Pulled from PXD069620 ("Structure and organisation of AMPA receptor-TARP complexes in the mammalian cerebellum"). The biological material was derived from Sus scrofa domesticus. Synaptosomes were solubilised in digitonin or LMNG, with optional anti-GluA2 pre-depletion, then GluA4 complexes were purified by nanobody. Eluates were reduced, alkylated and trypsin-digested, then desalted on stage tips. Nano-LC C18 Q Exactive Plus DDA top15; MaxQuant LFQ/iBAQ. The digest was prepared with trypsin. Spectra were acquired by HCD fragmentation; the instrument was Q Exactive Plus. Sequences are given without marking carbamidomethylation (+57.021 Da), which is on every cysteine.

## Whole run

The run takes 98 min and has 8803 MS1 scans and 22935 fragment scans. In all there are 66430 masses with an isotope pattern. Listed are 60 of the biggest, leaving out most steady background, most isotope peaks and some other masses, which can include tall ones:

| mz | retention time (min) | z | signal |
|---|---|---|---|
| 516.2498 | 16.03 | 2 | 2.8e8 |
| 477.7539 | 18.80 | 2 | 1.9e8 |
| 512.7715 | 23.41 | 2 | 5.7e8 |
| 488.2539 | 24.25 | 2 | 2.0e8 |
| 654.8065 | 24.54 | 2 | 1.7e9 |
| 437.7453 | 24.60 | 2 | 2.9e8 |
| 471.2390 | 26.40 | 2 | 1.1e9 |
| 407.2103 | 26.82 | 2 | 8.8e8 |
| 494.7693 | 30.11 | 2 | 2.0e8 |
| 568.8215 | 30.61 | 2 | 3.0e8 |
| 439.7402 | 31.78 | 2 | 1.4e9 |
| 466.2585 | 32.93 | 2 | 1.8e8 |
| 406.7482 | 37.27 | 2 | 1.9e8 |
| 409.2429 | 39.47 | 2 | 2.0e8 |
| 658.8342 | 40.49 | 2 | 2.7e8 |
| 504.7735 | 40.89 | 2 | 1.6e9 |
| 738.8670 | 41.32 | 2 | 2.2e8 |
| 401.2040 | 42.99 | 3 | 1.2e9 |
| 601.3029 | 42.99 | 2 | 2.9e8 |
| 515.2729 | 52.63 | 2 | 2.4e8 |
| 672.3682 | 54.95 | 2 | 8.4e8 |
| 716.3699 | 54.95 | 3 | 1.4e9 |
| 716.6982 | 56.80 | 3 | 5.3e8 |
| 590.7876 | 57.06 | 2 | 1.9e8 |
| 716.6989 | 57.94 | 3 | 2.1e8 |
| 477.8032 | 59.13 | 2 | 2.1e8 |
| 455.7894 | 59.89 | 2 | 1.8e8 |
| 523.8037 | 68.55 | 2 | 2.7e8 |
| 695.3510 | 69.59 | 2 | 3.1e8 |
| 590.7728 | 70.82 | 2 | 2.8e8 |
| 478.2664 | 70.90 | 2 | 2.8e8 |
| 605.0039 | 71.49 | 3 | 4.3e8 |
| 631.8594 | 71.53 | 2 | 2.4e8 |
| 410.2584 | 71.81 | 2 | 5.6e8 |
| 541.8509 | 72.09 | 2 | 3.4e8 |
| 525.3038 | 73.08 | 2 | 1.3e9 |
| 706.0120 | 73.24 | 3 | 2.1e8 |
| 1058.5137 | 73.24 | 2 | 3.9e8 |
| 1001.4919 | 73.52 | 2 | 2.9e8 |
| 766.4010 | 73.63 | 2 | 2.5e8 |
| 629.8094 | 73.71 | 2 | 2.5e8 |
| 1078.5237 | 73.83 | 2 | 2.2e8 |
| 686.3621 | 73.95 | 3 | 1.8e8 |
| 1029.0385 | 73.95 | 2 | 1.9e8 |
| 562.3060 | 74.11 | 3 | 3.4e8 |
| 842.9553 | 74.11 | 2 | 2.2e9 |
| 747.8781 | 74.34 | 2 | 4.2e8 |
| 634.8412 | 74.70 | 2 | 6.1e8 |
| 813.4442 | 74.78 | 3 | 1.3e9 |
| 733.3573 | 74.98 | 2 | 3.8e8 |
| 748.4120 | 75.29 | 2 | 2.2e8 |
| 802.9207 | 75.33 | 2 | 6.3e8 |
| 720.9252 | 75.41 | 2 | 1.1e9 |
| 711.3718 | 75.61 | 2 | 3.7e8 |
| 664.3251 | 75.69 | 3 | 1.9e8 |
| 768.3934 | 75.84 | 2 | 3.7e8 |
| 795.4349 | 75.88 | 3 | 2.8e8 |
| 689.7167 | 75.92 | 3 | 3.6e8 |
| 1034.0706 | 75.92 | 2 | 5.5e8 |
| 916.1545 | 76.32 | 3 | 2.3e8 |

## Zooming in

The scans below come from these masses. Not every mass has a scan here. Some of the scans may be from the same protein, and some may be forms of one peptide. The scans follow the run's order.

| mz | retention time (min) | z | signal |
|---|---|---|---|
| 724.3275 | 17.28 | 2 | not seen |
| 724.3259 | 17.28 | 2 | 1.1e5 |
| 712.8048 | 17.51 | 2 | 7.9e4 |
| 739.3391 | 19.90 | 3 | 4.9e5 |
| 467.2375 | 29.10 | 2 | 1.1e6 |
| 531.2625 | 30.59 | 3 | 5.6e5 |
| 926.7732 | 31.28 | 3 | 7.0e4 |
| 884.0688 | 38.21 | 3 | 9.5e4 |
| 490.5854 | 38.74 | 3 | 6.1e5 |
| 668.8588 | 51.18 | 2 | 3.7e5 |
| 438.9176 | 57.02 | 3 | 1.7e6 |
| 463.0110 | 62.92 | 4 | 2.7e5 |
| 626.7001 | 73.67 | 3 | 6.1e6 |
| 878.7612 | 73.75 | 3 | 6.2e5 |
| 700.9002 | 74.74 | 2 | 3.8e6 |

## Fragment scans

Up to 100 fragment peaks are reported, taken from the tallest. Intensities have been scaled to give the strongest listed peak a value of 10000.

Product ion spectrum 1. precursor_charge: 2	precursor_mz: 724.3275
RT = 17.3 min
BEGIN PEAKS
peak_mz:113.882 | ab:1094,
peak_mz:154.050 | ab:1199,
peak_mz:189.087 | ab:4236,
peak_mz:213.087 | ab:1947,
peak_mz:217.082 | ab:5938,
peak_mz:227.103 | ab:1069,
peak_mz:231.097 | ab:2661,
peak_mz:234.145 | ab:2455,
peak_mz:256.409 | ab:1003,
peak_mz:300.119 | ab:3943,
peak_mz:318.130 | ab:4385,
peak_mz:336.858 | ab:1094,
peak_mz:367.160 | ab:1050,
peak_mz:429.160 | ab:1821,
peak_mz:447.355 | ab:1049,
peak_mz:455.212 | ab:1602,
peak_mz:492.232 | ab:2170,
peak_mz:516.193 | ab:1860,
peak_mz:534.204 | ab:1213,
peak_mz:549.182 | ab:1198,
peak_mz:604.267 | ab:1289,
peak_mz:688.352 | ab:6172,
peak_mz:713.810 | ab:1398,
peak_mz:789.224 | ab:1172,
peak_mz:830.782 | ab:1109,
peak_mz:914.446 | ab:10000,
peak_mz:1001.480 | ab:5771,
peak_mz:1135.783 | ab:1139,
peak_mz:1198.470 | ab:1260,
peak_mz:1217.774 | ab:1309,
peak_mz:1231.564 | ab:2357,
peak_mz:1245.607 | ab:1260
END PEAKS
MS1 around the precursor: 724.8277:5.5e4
Top hit: SETESPEPVEESK
Conf.: 99%
Protein: Protein disulfide-isomerase TMX3 (TMX3, A0A4X1TWN6)
Assigned peaks: 189.087 (a2), 213.087 (ET-H2O internal), 217.082 (b2), 227.103 (PE internal), 231.097 (ET internal), 234.145 (y2), 300.119 (b3-H2O), 318.130 (b3), 429.160 (b4-H2O), 455.212 (EPVE internal), 492.232 (y4), 516.193 (b5-H2O), 534.204 (b5), 688.352 (y6), 914.446 (y8), 1001.480 (y9), 1231.564 (y11)

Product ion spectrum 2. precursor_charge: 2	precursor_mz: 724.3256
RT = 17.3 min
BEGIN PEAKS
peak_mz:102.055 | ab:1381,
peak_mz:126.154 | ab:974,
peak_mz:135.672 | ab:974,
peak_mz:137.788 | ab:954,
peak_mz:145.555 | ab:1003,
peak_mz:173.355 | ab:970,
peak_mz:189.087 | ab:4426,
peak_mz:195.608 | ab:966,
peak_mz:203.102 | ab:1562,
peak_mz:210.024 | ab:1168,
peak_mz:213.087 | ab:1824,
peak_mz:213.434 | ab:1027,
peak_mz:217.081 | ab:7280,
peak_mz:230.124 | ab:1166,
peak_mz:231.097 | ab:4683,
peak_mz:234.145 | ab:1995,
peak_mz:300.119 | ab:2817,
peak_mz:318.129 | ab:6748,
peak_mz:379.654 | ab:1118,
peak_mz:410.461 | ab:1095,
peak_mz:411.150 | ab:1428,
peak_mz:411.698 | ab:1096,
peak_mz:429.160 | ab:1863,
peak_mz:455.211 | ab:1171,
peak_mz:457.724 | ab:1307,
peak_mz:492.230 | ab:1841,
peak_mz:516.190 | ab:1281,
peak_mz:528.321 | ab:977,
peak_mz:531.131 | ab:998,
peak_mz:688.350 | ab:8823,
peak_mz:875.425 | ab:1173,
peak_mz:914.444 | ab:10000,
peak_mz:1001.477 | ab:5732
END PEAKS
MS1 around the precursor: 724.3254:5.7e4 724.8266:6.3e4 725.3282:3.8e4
Same precursor as scan 1 and at about the same time. Shared peaks include scan 1's b2, b3, y2, y4, y6, y8 and y9.
Top hit: SETESPEPVEESK
Conf.: 99%
Protein: Protein disulfide-isomerase TMX3 (TMX3, A0A4X1TWN6)
Assigned peaks: 102.055 (immonium E), 189.087 (a2), 203.102 (ET-CO internal), 213.087 (ET-H2O internal), 217.081 (b2), 231.097 (ET internal), 234.145 (y2), 300.119 (b3-H2O), 318.129 (b3), 429.160 (b4-H2O), 455.211 (EPVE internal), 457.724 (y8^2), 492.230 (y4), 516.190 (b5-H2O), 688.350 (y6), 914.444 (y8), 1001.477 (y9)

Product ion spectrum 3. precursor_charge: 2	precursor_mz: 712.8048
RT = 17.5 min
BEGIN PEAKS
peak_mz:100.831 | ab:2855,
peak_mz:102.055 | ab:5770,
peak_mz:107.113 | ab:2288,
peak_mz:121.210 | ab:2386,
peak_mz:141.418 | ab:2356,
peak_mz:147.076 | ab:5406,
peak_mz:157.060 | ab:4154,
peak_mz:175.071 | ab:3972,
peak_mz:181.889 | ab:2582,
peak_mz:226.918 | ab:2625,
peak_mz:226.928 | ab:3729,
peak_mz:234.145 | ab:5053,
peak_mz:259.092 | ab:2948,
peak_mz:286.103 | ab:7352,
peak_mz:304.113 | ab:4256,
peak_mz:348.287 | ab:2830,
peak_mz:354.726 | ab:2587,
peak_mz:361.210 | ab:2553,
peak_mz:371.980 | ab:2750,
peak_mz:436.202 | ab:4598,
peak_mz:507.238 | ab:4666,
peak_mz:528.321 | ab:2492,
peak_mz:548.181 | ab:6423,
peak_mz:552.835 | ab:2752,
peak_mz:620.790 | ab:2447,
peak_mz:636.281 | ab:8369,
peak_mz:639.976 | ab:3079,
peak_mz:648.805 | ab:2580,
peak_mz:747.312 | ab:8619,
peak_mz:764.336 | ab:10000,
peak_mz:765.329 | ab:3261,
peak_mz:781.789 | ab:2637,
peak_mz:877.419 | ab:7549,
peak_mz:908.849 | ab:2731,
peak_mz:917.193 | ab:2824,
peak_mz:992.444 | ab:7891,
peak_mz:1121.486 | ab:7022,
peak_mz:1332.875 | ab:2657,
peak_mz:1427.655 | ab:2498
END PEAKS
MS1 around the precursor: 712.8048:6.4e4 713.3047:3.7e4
Top hit: SSEEDIQEASDSK
Conf.: 99%
Protein: Neuroblastoma-amplified sequence (A0A480W032)
Assigned peaks: 102.055 (immonium E), 147.076 (a2), 157.060 (b2-H2O), 175.071 (b2), 234.145 (y2), 259.092 (EE internal), 286.103 (b3-H2O), 304.113 (b3), 436.202 (y4), 507.238 (y5), 548.181 (b5), 636.281 (y6), 747.312 (y7-NH3), 764.336 (y7), 877.419 (y8), 992.444 (y9), 1121.486 (y10)

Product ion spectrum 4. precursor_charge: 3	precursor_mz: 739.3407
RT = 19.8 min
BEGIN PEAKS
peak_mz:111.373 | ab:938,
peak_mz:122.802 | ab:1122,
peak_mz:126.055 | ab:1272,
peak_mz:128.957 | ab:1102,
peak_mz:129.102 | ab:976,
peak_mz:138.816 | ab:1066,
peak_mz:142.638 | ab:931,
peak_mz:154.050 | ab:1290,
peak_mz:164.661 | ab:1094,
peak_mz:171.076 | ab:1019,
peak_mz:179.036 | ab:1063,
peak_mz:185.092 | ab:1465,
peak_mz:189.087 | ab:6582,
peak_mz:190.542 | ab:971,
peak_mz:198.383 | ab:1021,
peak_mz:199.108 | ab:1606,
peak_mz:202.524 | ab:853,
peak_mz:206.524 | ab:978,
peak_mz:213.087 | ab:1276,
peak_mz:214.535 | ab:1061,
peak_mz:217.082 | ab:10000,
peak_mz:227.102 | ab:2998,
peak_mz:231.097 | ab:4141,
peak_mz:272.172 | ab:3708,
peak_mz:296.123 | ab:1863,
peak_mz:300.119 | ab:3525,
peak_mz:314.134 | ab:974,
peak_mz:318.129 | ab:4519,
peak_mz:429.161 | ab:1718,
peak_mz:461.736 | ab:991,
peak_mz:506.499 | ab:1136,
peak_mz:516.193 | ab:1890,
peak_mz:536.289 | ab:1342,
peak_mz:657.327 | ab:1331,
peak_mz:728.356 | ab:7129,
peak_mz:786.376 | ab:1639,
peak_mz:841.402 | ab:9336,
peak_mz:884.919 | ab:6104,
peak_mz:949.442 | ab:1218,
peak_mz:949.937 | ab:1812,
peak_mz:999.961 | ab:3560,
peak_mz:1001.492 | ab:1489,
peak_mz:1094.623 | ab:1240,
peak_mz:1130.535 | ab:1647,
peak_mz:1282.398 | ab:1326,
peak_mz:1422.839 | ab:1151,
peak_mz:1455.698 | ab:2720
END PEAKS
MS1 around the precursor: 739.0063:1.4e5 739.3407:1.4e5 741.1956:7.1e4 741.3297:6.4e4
Top hit: SETESPEPVEESKEQQEPR as its M+1 isotope
Conf.: 99%
Protein: Protein disulfide-isomerase TMX3 (TMX3, A0A4X1TWN6)
Assigned peaks: 185.092 (SP internal), 189.087 (a2), 199.108 (PE-CO internal), 213.087 (ET-H2O internal), 217.082 (b2), 227.102 (PE internal), 231.097 (ET internal), 272.172 (y2), 296.123 (ESP-H2O internal), 300.119 (b3-H2O), 314.134 (ESP internal), 318.129 (b3), 429.161 (b4-H2O), 516.193 (b5-H2O), 657.327 (y5), 728.356 (y12^2), 786.376 (y6), 841.402 (y14^2), 884.919 (y15^2), 949.442 (y16^2), 949.937 (y16^2+i), 999.961 (y17^2), 1001.492 (y8), 1130.535 (y9), 1455.698 (y12)

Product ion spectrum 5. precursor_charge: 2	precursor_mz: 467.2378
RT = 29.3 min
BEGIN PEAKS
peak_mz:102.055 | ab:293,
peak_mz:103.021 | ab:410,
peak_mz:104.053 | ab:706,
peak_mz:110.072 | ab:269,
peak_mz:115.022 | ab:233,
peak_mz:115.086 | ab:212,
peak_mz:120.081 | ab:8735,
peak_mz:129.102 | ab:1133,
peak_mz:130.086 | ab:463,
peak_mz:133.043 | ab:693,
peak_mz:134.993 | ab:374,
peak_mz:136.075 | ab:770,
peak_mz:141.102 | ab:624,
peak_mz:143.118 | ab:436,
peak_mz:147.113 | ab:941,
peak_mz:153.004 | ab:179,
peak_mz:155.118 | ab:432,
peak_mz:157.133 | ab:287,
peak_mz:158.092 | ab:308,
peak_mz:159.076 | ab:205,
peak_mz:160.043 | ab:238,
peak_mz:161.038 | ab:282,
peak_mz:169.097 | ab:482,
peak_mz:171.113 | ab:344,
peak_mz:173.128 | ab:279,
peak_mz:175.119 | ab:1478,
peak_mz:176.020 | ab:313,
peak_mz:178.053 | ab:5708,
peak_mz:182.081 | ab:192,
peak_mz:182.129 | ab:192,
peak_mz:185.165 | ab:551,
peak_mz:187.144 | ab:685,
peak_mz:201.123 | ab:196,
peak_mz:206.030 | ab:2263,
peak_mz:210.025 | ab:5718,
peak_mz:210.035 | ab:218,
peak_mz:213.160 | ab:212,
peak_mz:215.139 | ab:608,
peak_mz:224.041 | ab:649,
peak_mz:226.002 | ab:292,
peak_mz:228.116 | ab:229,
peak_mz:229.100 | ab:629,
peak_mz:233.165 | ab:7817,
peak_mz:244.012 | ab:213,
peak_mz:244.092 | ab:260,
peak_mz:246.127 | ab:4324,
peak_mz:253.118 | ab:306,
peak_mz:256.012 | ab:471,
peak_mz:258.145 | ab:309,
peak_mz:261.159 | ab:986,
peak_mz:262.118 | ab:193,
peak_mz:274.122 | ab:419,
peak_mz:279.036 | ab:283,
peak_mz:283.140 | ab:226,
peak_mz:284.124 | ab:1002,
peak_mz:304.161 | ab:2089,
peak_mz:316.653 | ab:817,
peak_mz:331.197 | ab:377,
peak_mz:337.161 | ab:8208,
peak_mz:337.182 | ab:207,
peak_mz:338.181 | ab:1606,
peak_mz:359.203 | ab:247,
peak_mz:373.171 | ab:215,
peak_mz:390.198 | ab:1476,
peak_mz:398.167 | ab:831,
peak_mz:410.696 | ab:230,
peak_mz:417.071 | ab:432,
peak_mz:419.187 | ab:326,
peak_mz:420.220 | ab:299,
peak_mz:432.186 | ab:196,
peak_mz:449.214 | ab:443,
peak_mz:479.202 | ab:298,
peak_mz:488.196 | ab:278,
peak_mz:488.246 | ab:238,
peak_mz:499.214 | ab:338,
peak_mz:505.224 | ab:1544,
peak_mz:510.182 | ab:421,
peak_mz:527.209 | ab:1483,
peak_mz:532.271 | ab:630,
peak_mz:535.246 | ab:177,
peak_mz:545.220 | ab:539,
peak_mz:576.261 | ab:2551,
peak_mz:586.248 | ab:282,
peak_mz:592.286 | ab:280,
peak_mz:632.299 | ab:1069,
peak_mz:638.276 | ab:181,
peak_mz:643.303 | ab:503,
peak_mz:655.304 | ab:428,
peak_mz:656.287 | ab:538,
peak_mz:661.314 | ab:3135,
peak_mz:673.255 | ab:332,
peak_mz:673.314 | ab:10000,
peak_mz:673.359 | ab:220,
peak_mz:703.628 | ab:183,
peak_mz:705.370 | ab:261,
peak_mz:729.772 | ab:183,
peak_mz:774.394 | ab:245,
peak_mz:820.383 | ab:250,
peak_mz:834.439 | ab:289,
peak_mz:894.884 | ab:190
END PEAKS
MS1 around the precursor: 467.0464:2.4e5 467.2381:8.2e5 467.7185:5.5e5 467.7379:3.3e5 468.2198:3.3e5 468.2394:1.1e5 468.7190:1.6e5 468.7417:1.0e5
Top hit: LFPADNEK
Conf.: 99%
Protein: Acetyltransferase component of pyruvate dehydrogenase complex (A0A8D2A4H4)
Assigned peaks: 102.055 (immonium E), 120.081 (immonium F), 129.102 (y1-H2O), 130.086 (y1-NH3), 141.102 (PA-CO internal), 147.113 (y1), 169.097 (PA internal), 233.165 (a2), 244.092 (NE internal), 253.118 (y4^2), 258.145 (y2-H2O), 261.159 (b2), 284.124 (PAD internal), 337.161 (y6^2), 373.171 (y3-NH3), 390.198 (y3), 398.167 (PADN internal), 410.696 (y7^2), 488.196 (y4-NH3), 505.224 (y4), 527.209 (PADNE internal), 576.261 (y5), 655.304 (y6-H2O), 656.287 (y6-NH3), 673.314 (y6), 820.383 (y7)
Likely co-fragmented peptide: CIELDER, 2+, precursor 467.72. Ions: 175.119 (y1), 274.122 (b2), 304.161 (y2), 419.187 (y3), 532.271 (y4), 661.314 (y5), 774.394 (y6)

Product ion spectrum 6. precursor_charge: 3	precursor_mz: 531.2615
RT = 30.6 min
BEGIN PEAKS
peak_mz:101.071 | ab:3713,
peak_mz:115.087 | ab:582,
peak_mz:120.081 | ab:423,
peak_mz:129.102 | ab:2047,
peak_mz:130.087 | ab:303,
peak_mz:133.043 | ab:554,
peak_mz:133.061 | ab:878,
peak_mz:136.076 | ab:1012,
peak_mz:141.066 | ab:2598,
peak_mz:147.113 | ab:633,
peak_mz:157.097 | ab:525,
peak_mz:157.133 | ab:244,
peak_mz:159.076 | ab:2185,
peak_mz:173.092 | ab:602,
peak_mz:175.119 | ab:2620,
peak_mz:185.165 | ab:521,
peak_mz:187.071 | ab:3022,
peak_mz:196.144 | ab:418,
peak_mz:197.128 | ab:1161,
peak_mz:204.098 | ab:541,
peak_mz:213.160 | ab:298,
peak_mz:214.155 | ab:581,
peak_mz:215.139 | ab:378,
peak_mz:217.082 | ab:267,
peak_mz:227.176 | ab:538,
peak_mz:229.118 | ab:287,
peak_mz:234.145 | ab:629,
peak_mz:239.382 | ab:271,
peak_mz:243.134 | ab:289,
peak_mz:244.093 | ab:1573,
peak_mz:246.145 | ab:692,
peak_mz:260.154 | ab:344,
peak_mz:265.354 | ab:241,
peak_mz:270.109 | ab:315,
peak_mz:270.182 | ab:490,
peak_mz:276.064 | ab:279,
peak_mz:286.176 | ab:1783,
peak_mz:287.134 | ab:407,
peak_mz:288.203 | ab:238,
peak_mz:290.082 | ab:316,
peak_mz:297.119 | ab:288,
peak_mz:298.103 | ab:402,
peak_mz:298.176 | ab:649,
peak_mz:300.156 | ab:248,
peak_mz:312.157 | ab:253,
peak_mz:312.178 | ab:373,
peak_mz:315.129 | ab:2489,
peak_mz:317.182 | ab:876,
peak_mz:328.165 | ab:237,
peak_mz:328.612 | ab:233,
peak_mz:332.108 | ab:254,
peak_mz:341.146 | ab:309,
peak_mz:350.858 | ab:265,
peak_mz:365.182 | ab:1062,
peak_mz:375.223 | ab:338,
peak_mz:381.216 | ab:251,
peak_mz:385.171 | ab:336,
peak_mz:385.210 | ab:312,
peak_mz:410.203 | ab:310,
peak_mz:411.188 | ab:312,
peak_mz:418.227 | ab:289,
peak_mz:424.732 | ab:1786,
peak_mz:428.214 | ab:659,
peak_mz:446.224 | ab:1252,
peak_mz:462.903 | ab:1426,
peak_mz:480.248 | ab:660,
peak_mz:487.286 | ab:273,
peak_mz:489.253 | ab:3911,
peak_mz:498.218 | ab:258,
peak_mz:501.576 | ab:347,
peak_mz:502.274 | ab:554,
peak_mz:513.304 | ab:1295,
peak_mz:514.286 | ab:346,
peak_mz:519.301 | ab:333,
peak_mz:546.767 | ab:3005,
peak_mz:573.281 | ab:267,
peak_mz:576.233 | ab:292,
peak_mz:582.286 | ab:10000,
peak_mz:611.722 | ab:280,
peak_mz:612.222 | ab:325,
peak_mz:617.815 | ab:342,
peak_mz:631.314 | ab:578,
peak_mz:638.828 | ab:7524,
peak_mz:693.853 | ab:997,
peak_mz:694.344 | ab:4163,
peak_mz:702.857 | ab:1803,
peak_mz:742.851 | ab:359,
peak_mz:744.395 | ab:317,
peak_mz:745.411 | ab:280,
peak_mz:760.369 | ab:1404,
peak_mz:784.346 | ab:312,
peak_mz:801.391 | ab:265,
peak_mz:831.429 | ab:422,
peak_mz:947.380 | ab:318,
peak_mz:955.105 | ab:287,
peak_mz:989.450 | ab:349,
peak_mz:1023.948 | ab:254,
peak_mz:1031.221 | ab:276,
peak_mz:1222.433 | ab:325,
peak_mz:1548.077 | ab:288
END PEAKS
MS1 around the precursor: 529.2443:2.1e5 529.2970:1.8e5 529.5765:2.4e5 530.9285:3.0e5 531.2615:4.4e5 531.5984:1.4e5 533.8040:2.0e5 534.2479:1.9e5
Top hit: no peptide assigned

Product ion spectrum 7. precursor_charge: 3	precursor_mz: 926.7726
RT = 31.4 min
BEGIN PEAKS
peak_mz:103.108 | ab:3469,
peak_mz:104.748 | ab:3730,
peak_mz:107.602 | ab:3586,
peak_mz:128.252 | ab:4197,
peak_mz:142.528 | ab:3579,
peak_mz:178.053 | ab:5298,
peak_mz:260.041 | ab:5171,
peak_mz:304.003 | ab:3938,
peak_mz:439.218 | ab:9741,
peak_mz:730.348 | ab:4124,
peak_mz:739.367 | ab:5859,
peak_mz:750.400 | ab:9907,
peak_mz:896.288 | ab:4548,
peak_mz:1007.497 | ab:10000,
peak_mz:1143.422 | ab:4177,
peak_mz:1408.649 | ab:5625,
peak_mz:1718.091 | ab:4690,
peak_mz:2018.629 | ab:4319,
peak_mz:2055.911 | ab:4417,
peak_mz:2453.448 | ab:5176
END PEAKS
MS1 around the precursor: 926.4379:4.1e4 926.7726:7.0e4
Top hit: KSSPPGNAGGATASNAGNTEEQPTLYEK as its M+2 isotope
Conf.: 60%
Protein: Novel acetylcholine receptor chaperone (TMEM35A, I3LKJ0), if the peptide is right
Assigned peaks: 439.218 (y3), 739.367 (b8), 750.400 (y6), 1007.497 (y8), 1408.649 (y12)

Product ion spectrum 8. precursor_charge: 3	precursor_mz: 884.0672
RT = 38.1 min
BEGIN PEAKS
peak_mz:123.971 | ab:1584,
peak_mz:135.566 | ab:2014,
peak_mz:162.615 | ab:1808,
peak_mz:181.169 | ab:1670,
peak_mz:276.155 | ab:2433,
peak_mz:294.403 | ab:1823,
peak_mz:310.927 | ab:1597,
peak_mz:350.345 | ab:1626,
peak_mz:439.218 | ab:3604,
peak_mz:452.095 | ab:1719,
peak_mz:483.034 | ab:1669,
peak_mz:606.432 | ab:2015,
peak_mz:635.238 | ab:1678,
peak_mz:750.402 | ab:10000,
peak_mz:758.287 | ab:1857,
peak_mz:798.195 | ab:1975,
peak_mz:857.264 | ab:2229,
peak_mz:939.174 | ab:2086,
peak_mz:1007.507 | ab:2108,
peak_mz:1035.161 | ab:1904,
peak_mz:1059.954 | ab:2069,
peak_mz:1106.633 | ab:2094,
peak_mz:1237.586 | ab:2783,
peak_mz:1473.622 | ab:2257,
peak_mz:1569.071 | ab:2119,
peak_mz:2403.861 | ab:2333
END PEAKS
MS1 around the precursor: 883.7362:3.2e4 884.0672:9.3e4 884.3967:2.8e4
Top hit: SSPPGNAGGATASN[+0.9840]AGNTEEQPTLYEK as its M+1 isotope
Conf.: 20%
Alternatives: SSPPGNAGGATASNAGN[+0.9840]TEEQPTLYEK as its M+1 isotope (confidence 20%); SSPPGN[+0.9840]AGGATASNAGNTEEQPTLYEK as its M+1 isotope (confidence 20%)
Protein: Novel acetylcholine receptor chaperone (TMEM35A, I3LKJ0), if the peptide is right
Assigned peaks (first sequence): 276.155 (y2), 439.218 (y3), 750.402 (y6), 1007.507 (y8), 1237.586 (y10)

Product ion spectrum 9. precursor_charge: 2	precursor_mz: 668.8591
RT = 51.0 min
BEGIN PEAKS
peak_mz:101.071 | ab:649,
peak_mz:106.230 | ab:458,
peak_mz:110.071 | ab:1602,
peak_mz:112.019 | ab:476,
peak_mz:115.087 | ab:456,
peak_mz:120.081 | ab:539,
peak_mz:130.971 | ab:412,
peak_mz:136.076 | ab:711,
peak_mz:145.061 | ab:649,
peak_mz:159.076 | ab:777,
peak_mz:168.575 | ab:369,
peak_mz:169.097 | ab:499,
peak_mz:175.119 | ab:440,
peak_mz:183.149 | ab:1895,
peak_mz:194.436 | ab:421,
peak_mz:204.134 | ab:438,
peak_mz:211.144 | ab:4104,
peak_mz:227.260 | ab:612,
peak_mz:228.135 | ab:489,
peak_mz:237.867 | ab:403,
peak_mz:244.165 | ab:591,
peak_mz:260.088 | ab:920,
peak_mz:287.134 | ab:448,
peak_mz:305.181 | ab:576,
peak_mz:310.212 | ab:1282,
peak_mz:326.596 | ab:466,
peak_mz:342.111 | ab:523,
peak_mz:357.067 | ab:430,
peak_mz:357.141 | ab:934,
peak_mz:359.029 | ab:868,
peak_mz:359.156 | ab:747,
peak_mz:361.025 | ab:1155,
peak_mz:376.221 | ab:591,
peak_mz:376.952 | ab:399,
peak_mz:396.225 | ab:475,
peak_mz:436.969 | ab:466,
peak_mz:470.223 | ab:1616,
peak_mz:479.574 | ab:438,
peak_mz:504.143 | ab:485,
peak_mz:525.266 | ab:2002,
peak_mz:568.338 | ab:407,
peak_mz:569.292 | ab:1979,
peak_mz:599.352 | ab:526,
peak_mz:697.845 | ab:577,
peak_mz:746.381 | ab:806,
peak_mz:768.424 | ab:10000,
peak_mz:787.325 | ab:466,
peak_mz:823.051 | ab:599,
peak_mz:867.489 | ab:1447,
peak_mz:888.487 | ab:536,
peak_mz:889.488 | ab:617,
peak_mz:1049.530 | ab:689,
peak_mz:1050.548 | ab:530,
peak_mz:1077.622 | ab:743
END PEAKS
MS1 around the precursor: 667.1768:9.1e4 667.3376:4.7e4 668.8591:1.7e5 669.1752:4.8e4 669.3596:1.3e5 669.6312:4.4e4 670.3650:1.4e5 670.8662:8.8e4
Top hit: SGDPLVPAVQEPK
Conf.: 99%
Protein: Protein disulfide-isomerase TMX3 (TMX3, A0A4X1TWN6)
Assigned peaks: 101.071 (immonium Q), 145.061 (b2), 244.165 (y2), 260.088 (b3), 310.212 (PLV internal), 357.141 (b4), 396.225 (PAVQ internal), 470.223 (b5), 525.266 (PAVQE internal), 569.292 (b6), 768.424 (y7), 867.489 (y8), 1077.622 (y10)

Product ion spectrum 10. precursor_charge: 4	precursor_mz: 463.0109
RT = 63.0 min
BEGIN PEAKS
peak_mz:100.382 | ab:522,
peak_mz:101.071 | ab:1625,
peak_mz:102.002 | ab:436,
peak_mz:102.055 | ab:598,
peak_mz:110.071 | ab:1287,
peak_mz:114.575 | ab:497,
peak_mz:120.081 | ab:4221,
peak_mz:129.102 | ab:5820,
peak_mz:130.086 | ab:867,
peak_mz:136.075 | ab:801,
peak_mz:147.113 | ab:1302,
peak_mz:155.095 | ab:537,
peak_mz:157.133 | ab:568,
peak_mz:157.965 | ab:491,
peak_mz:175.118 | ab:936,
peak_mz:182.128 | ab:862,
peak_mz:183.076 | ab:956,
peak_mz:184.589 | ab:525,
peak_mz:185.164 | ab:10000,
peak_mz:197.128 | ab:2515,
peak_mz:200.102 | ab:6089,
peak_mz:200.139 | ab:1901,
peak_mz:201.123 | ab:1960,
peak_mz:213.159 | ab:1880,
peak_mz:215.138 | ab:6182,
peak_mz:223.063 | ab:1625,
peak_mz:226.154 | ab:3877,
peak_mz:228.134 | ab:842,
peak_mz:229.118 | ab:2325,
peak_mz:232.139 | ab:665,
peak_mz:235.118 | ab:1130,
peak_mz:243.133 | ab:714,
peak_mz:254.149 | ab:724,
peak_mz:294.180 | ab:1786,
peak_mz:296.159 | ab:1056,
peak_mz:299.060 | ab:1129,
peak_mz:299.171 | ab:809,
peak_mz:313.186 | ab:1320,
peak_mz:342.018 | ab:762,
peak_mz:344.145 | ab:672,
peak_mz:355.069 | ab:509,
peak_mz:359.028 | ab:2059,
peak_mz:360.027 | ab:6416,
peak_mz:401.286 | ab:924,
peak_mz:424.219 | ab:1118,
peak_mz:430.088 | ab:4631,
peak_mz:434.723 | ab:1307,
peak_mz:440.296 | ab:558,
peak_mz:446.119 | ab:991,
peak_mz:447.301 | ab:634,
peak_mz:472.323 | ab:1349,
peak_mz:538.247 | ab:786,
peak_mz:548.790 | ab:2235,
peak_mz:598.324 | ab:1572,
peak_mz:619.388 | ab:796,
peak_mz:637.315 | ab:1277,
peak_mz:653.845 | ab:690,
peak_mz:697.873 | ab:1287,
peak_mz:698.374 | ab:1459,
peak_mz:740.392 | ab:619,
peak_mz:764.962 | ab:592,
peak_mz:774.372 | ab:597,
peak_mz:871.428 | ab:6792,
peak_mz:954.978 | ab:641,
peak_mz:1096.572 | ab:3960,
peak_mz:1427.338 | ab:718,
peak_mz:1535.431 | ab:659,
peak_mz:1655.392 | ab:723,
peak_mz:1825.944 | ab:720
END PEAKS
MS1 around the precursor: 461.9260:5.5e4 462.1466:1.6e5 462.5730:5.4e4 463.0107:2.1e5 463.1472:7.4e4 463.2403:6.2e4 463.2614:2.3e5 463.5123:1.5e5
Top hit: LVEIAQVPKPHVDEFK
Conf.: 99%
Protein: UTP--glucose-1-phosphate uridylyltransferase (A0A4X1W5G6)
Assigned peaks: 101.071 (immonium Q), 102.055 (immonium E), 110.071 (immonium H), 120.081 (immonium F), 129.102 (y1-H2O), 130.086 (y1-NH3), 147.113 (y1), 185.164 (a2), 213.159 (b2), 294.180 (y2), 299.171 (AQV internal), 313.186 (IAQ internal), 344.145 (VDE internal), 538.247 (y4), 548.790 (y9^2), 598.324 (y10^2), 637.315 (y5), 653.845 (y11-NH3^2), 697.873 (y12^2), 698.374 (y12^2+i), 774.372 (y6), 871.428 (y7), 1096.572 (y9)

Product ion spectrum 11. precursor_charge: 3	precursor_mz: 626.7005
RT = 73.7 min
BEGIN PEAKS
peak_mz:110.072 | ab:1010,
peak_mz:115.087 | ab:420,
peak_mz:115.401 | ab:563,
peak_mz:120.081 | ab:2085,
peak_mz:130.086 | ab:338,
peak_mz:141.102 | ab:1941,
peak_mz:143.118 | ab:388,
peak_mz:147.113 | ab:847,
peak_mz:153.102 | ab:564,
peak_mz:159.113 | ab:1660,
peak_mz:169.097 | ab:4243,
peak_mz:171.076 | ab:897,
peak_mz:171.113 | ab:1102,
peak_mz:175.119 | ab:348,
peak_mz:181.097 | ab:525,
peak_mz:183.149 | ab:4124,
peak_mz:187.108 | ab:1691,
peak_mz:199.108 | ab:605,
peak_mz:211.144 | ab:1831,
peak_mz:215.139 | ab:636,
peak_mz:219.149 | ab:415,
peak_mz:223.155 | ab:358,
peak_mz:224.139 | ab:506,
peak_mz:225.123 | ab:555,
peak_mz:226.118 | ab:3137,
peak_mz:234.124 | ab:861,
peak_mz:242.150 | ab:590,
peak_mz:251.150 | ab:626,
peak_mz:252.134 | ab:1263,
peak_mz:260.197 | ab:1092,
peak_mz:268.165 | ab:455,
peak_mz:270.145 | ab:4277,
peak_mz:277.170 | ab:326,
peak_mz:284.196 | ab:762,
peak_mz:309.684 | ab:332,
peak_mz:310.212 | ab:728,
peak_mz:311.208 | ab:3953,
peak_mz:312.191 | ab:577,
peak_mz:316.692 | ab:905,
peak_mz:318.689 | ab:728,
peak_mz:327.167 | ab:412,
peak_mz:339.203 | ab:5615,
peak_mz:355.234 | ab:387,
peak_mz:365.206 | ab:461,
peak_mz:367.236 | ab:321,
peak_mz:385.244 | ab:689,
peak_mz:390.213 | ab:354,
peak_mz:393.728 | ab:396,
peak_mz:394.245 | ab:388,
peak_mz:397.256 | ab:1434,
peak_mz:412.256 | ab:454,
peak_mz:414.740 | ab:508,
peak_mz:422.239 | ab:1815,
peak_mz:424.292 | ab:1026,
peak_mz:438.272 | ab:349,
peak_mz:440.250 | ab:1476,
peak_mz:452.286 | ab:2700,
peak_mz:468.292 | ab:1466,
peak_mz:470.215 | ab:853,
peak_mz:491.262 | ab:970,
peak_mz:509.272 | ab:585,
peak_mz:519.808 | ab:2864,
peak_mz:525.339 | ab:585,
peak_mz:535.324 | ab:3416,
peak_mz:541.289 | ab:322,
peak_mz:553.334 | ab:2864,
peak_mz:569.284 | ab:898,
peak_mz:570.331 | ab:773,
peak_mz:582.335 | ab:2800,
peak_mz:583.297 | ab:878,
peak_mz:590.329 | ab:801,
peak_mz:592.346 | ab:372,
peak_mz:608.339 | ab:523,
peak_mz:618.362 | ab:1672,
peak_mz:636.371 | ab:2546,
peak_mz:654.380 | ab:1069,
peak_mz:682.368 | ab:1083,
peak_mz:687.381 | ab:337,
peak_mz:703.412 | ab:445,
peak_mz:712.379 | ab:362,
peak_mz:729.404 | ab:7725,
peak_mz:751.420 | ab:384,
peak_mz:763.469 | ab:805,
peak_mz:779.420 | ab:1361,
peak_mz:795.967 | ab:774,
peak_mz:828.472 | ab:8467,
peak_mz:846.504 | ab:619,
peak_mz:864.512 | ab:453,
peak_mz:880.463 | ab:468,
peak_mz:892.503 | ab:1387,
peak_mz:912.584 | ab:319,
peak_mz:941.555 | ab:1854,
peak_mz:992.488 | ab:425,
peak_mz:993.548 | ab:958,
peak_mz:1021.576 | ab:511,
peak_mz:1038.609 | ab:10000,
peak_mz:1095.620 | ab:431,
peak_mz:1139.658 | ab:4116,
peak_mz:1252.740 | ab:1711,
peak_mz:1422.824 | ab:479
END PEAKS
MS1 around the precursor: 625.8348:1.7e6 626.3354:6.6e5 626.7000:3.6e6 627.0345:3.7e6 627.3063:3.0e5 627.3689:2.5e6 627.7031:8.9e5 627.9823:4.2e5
Top hit: VSTPAGLITPIVFNAHIK
Conf.: 99%
Protein: Acetyltransferase component of pyruvate dehydrogenase complex (A0A8D2A4H4)
Assigned peaks: 110.072 (immonium H), 120.081 (immonium F), 130.086 (y1-NH3), 143.118 (GL-CO internal), 147.113 (y1), 159.113 (a2), 169.097 (b2-H2O), 171.113 (GL internal), 181.097 (TP-H2O internal), 183.149 (PI-CO internal), 187.108 (b2), 199.108 (TP internal), 211.144 (PI internal), 215.139 (IT internal), 223.155 (HI-CO internal), 226.118 (PAG internal), 242.150 (AGL internal), 251.150 (HI internal), 260.197 (y2), 270.145 (b3-H2O), 284.196 (GLI internal), 310.212 (PIV internal), 312.191 (ITP internal), 327.167 (TPAG internal), 339.203 (PAGL internal), 355.234 (AGLI internal), 365.206 (y6^2), 385.244 (GLIT internal), 397.256 (y3), 414.740 (y7^2), 452.286 (PAGLI internal), 468.292 (y4), 470.215 (FNAH internal), 519.808 (y9^2), 553.334 (PAGLIT internal), 570.331 (y10^2), 582.335 (y5), 608.339 (b7-H2O), 618.362 (y11-NH3^2), 703.412 (y13-NH3^2), 712.379 (y6-NH3), 729.404 (y6), 795.967 (y15^2), 828.472 (y7), 941.555 (y8), 1021.576 (y9-NH3), 1038.609 (y9), 1139.658 (y10), 1252.740 (y11)

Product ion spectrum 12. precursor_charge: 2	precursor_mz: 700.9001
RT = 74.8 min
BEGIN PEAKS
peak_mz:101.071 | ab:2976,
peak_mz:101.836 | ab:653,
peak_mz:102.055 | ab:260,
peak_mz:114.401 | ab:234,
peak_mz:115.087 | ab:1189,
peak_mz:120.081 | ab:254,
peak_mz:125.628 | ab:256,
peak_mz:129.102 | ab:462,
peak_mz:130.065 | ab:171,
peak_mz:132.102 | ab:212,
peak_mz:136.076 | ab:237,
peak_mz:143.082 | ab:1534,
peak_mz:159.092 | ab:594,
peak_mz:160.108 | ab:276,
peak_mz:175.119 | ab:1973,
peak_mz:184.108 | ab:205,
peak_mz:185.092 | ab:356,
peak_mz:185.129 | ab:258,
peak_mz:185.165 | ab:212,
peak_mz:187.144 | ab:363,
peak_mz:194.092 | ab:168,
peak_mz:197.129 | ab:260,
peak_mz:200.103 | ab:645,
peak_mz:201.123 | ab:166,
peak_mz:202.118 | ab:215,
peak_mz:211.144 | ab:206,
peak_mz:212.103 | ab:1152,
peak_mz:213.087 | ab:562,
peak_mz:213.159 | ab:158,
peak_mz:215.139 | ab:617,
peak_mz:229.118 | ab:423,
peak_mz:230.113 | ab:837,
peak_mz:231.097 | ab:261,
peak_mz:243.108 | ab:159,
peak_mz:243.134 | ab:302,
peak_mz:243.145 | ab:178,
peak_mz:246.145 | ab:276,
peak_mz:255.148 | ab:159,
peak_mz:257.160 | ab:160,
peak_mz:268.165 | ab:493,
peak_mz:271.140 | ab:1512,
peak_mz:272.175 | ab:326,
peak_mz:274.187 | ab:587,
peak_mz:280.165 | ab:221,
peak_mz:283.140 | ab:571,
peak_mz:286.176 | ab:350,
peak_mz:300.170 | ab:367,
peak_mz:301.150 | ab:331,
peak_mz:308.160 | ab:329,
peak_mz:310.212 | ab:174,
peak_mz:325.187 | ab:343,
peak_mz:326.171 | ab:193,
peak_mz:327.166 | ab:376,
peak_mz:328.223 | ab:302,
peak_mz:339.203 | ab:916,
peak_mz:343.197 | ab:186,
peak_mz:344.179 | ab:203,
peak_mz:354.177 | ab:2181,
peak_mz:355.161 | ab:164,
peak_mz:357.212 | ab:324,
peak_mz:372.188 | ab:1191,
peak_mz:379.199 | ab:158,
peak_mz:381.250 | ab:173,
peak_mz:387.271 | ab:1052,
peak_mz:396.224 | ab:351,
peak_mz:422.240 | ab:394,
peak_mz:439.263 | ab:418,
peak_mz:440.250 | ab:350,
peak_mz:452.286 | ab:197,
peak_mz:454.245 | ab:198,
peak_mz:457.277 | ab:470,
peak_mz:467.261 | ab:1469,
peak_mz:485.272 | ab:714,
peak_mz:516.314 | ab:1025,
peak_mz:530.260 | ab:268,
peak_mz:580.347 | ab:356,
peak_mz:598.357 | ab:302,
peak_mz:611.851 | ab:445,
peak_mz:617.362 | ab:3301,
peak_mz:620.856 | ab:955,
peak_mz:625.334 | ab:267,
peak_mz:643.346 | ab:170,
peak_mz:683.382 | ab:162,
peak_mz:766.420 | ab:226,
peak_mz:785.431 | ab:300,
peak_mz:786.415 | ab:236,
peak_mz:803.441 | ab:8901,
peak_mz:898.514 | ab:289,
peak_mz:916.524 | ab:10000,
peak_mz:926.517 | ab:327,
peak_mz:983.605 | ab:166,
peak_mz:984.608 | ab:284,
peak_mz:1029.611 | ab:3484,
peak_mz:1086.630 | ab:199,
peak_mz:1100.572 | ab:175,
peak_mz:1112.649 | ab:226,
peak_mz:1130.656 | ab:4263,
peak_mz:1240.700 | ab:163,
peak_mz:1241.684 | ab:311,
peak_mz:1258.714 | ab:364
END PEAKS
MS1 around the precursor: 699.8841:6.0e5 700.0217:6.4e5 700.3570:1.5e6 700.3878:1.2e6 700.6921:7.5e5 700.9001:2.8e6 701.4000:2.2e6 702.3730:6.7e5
Top hit: AAQTLLWTELVR
Conf.: 99%
Protein: NADH dehydrogenase [ubiquinone] iron-sulfur protein 8, mitochondrial (NDUFS8, A0A4X1SVK9)
Assigned peaks: 101.071 (immonium Q), 102.055 (immonium E), 115.087 (a2), 143.082 (b2), 159.092 (immonium W), 175.119 (y1), 185.165 (LV-CO internal), 187.144 (TL-CO internal), 197.129 (TL-H2O internal), 200.103 (AQ internal), 202.118 (QT-CO internal), 212.103 (QT-H2O internal), 213.087 (TE-H2O internal), 213.159 (LV internal), 215.139 (TL internal), 230.113 (QT internal), 231.097 (TE internal), 243.134 (EL internal), 243.145 (a3), 257.160 (y2-NH3), 271.140 (b3), 272.175 (LW-CO internal), 274.187 (y2), 283.140 (AQT-H2O internal), 300.170 (LW internal), 301.150 (AQT internal), 310.212 (TLL-H2O internal), 325.187 (QTL-H2O internal), 326.171 (TEL-H2O internal), 328.223 (TLL internal), 343.197 (QTL internal), 344.179 (TEL internal), 354.177 (b4-H2O), 355.161 (b4-NH3), 372.188 (b4), 387.271 (y3), 457.277 (a5), 467.261 (b5-H2O), 485.272 (b5), 516.314 (y4), 530.260 (LWTE internal), 580.347 (b6-H2O), 598.357 (b6), 617.362 (y5), 620.856 (y10-H2O^2), 766.420 (b7-H2O), 785.431 (y6-H2O), 786.415 (y6-NH3), 803.441 (y6), 898.514 (y7-H2O), 916.524 (y7), 1029.611 (y8), 1112.649 (y9-H2O), 1130.656 (y9), 1240.700 (y10-H2O), 1241.684 (y10-NH3), 1258.714 (y10)

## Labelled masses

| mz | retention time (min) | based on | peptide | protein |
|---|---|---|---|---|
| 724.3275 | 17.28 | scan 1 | SETESPEPVEESK | TMX3 |
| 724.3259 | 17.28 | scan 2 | SETESPEPVEESK | TMX3 |
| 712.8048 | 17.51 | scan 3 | SSEEDIQEASDSK | Neuroblastoma-amplified sequence (A0A480W032) |
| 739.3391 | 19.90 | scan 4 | SETESPEPVEESKEQQEPR as its M+1 isotope | TMX3 |
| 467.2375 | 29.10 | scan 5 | LFPADNEK | Acetyltransferase component of pyruvate dehydrogenase complex (A0A8D2A4H4) |
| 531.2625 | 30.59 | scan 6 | unknown | - |
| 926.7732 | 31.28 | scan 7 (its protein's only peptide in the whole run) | KSSPPGNAGGATASNAGNTEEQPTLYEK as its M+2 isotope (uncertain) | TMEM35A, if the peptide is right (rests on one peptide) |
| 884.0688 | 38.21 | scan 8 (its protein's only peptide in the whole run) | SSPPGNAGGATASN[+0.9840]AGNTEEQPTLYEK as its M+1 isotope (only a guess) | TMEM35A, if the peptide is right (rests on one peptide) |
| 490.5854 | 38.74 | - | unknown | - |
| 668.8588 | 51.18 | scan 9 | SGDPLVPAVQEPK | TMX3 |
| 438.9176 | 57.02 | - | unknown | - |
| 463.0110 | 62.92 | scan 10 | LVEIAQVPKPHVDEFK | UTP--glucose-1-phosphate uridylyltransferase (A0A4X1W5G6) |
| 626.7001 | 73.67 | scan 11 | VSTPAGLITPIVFNAHIK | Acetyltransferase component of pyruvate dehydrogenase complex (A0A8D2A4H4) |
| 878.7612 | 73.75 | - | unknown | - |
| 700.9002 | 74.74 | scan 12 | AAQTLLWTELVR | NDUFS8 |

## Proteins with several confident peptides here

- Scans 1, 2, 4 and 9: 3 peptides of Protein disulfide-isomerase TMX3 (TMX3, A0A4X1TWN6). These scans cover residues 415-446 of its 454 residues.
- Scans 5 and 11: 2 peptides of Acetyltransferase component of pyruvate dehydrogenase complex (A0A8D2A4H4). These scans cover residues 536-553 and 618-625 of its 668 residues.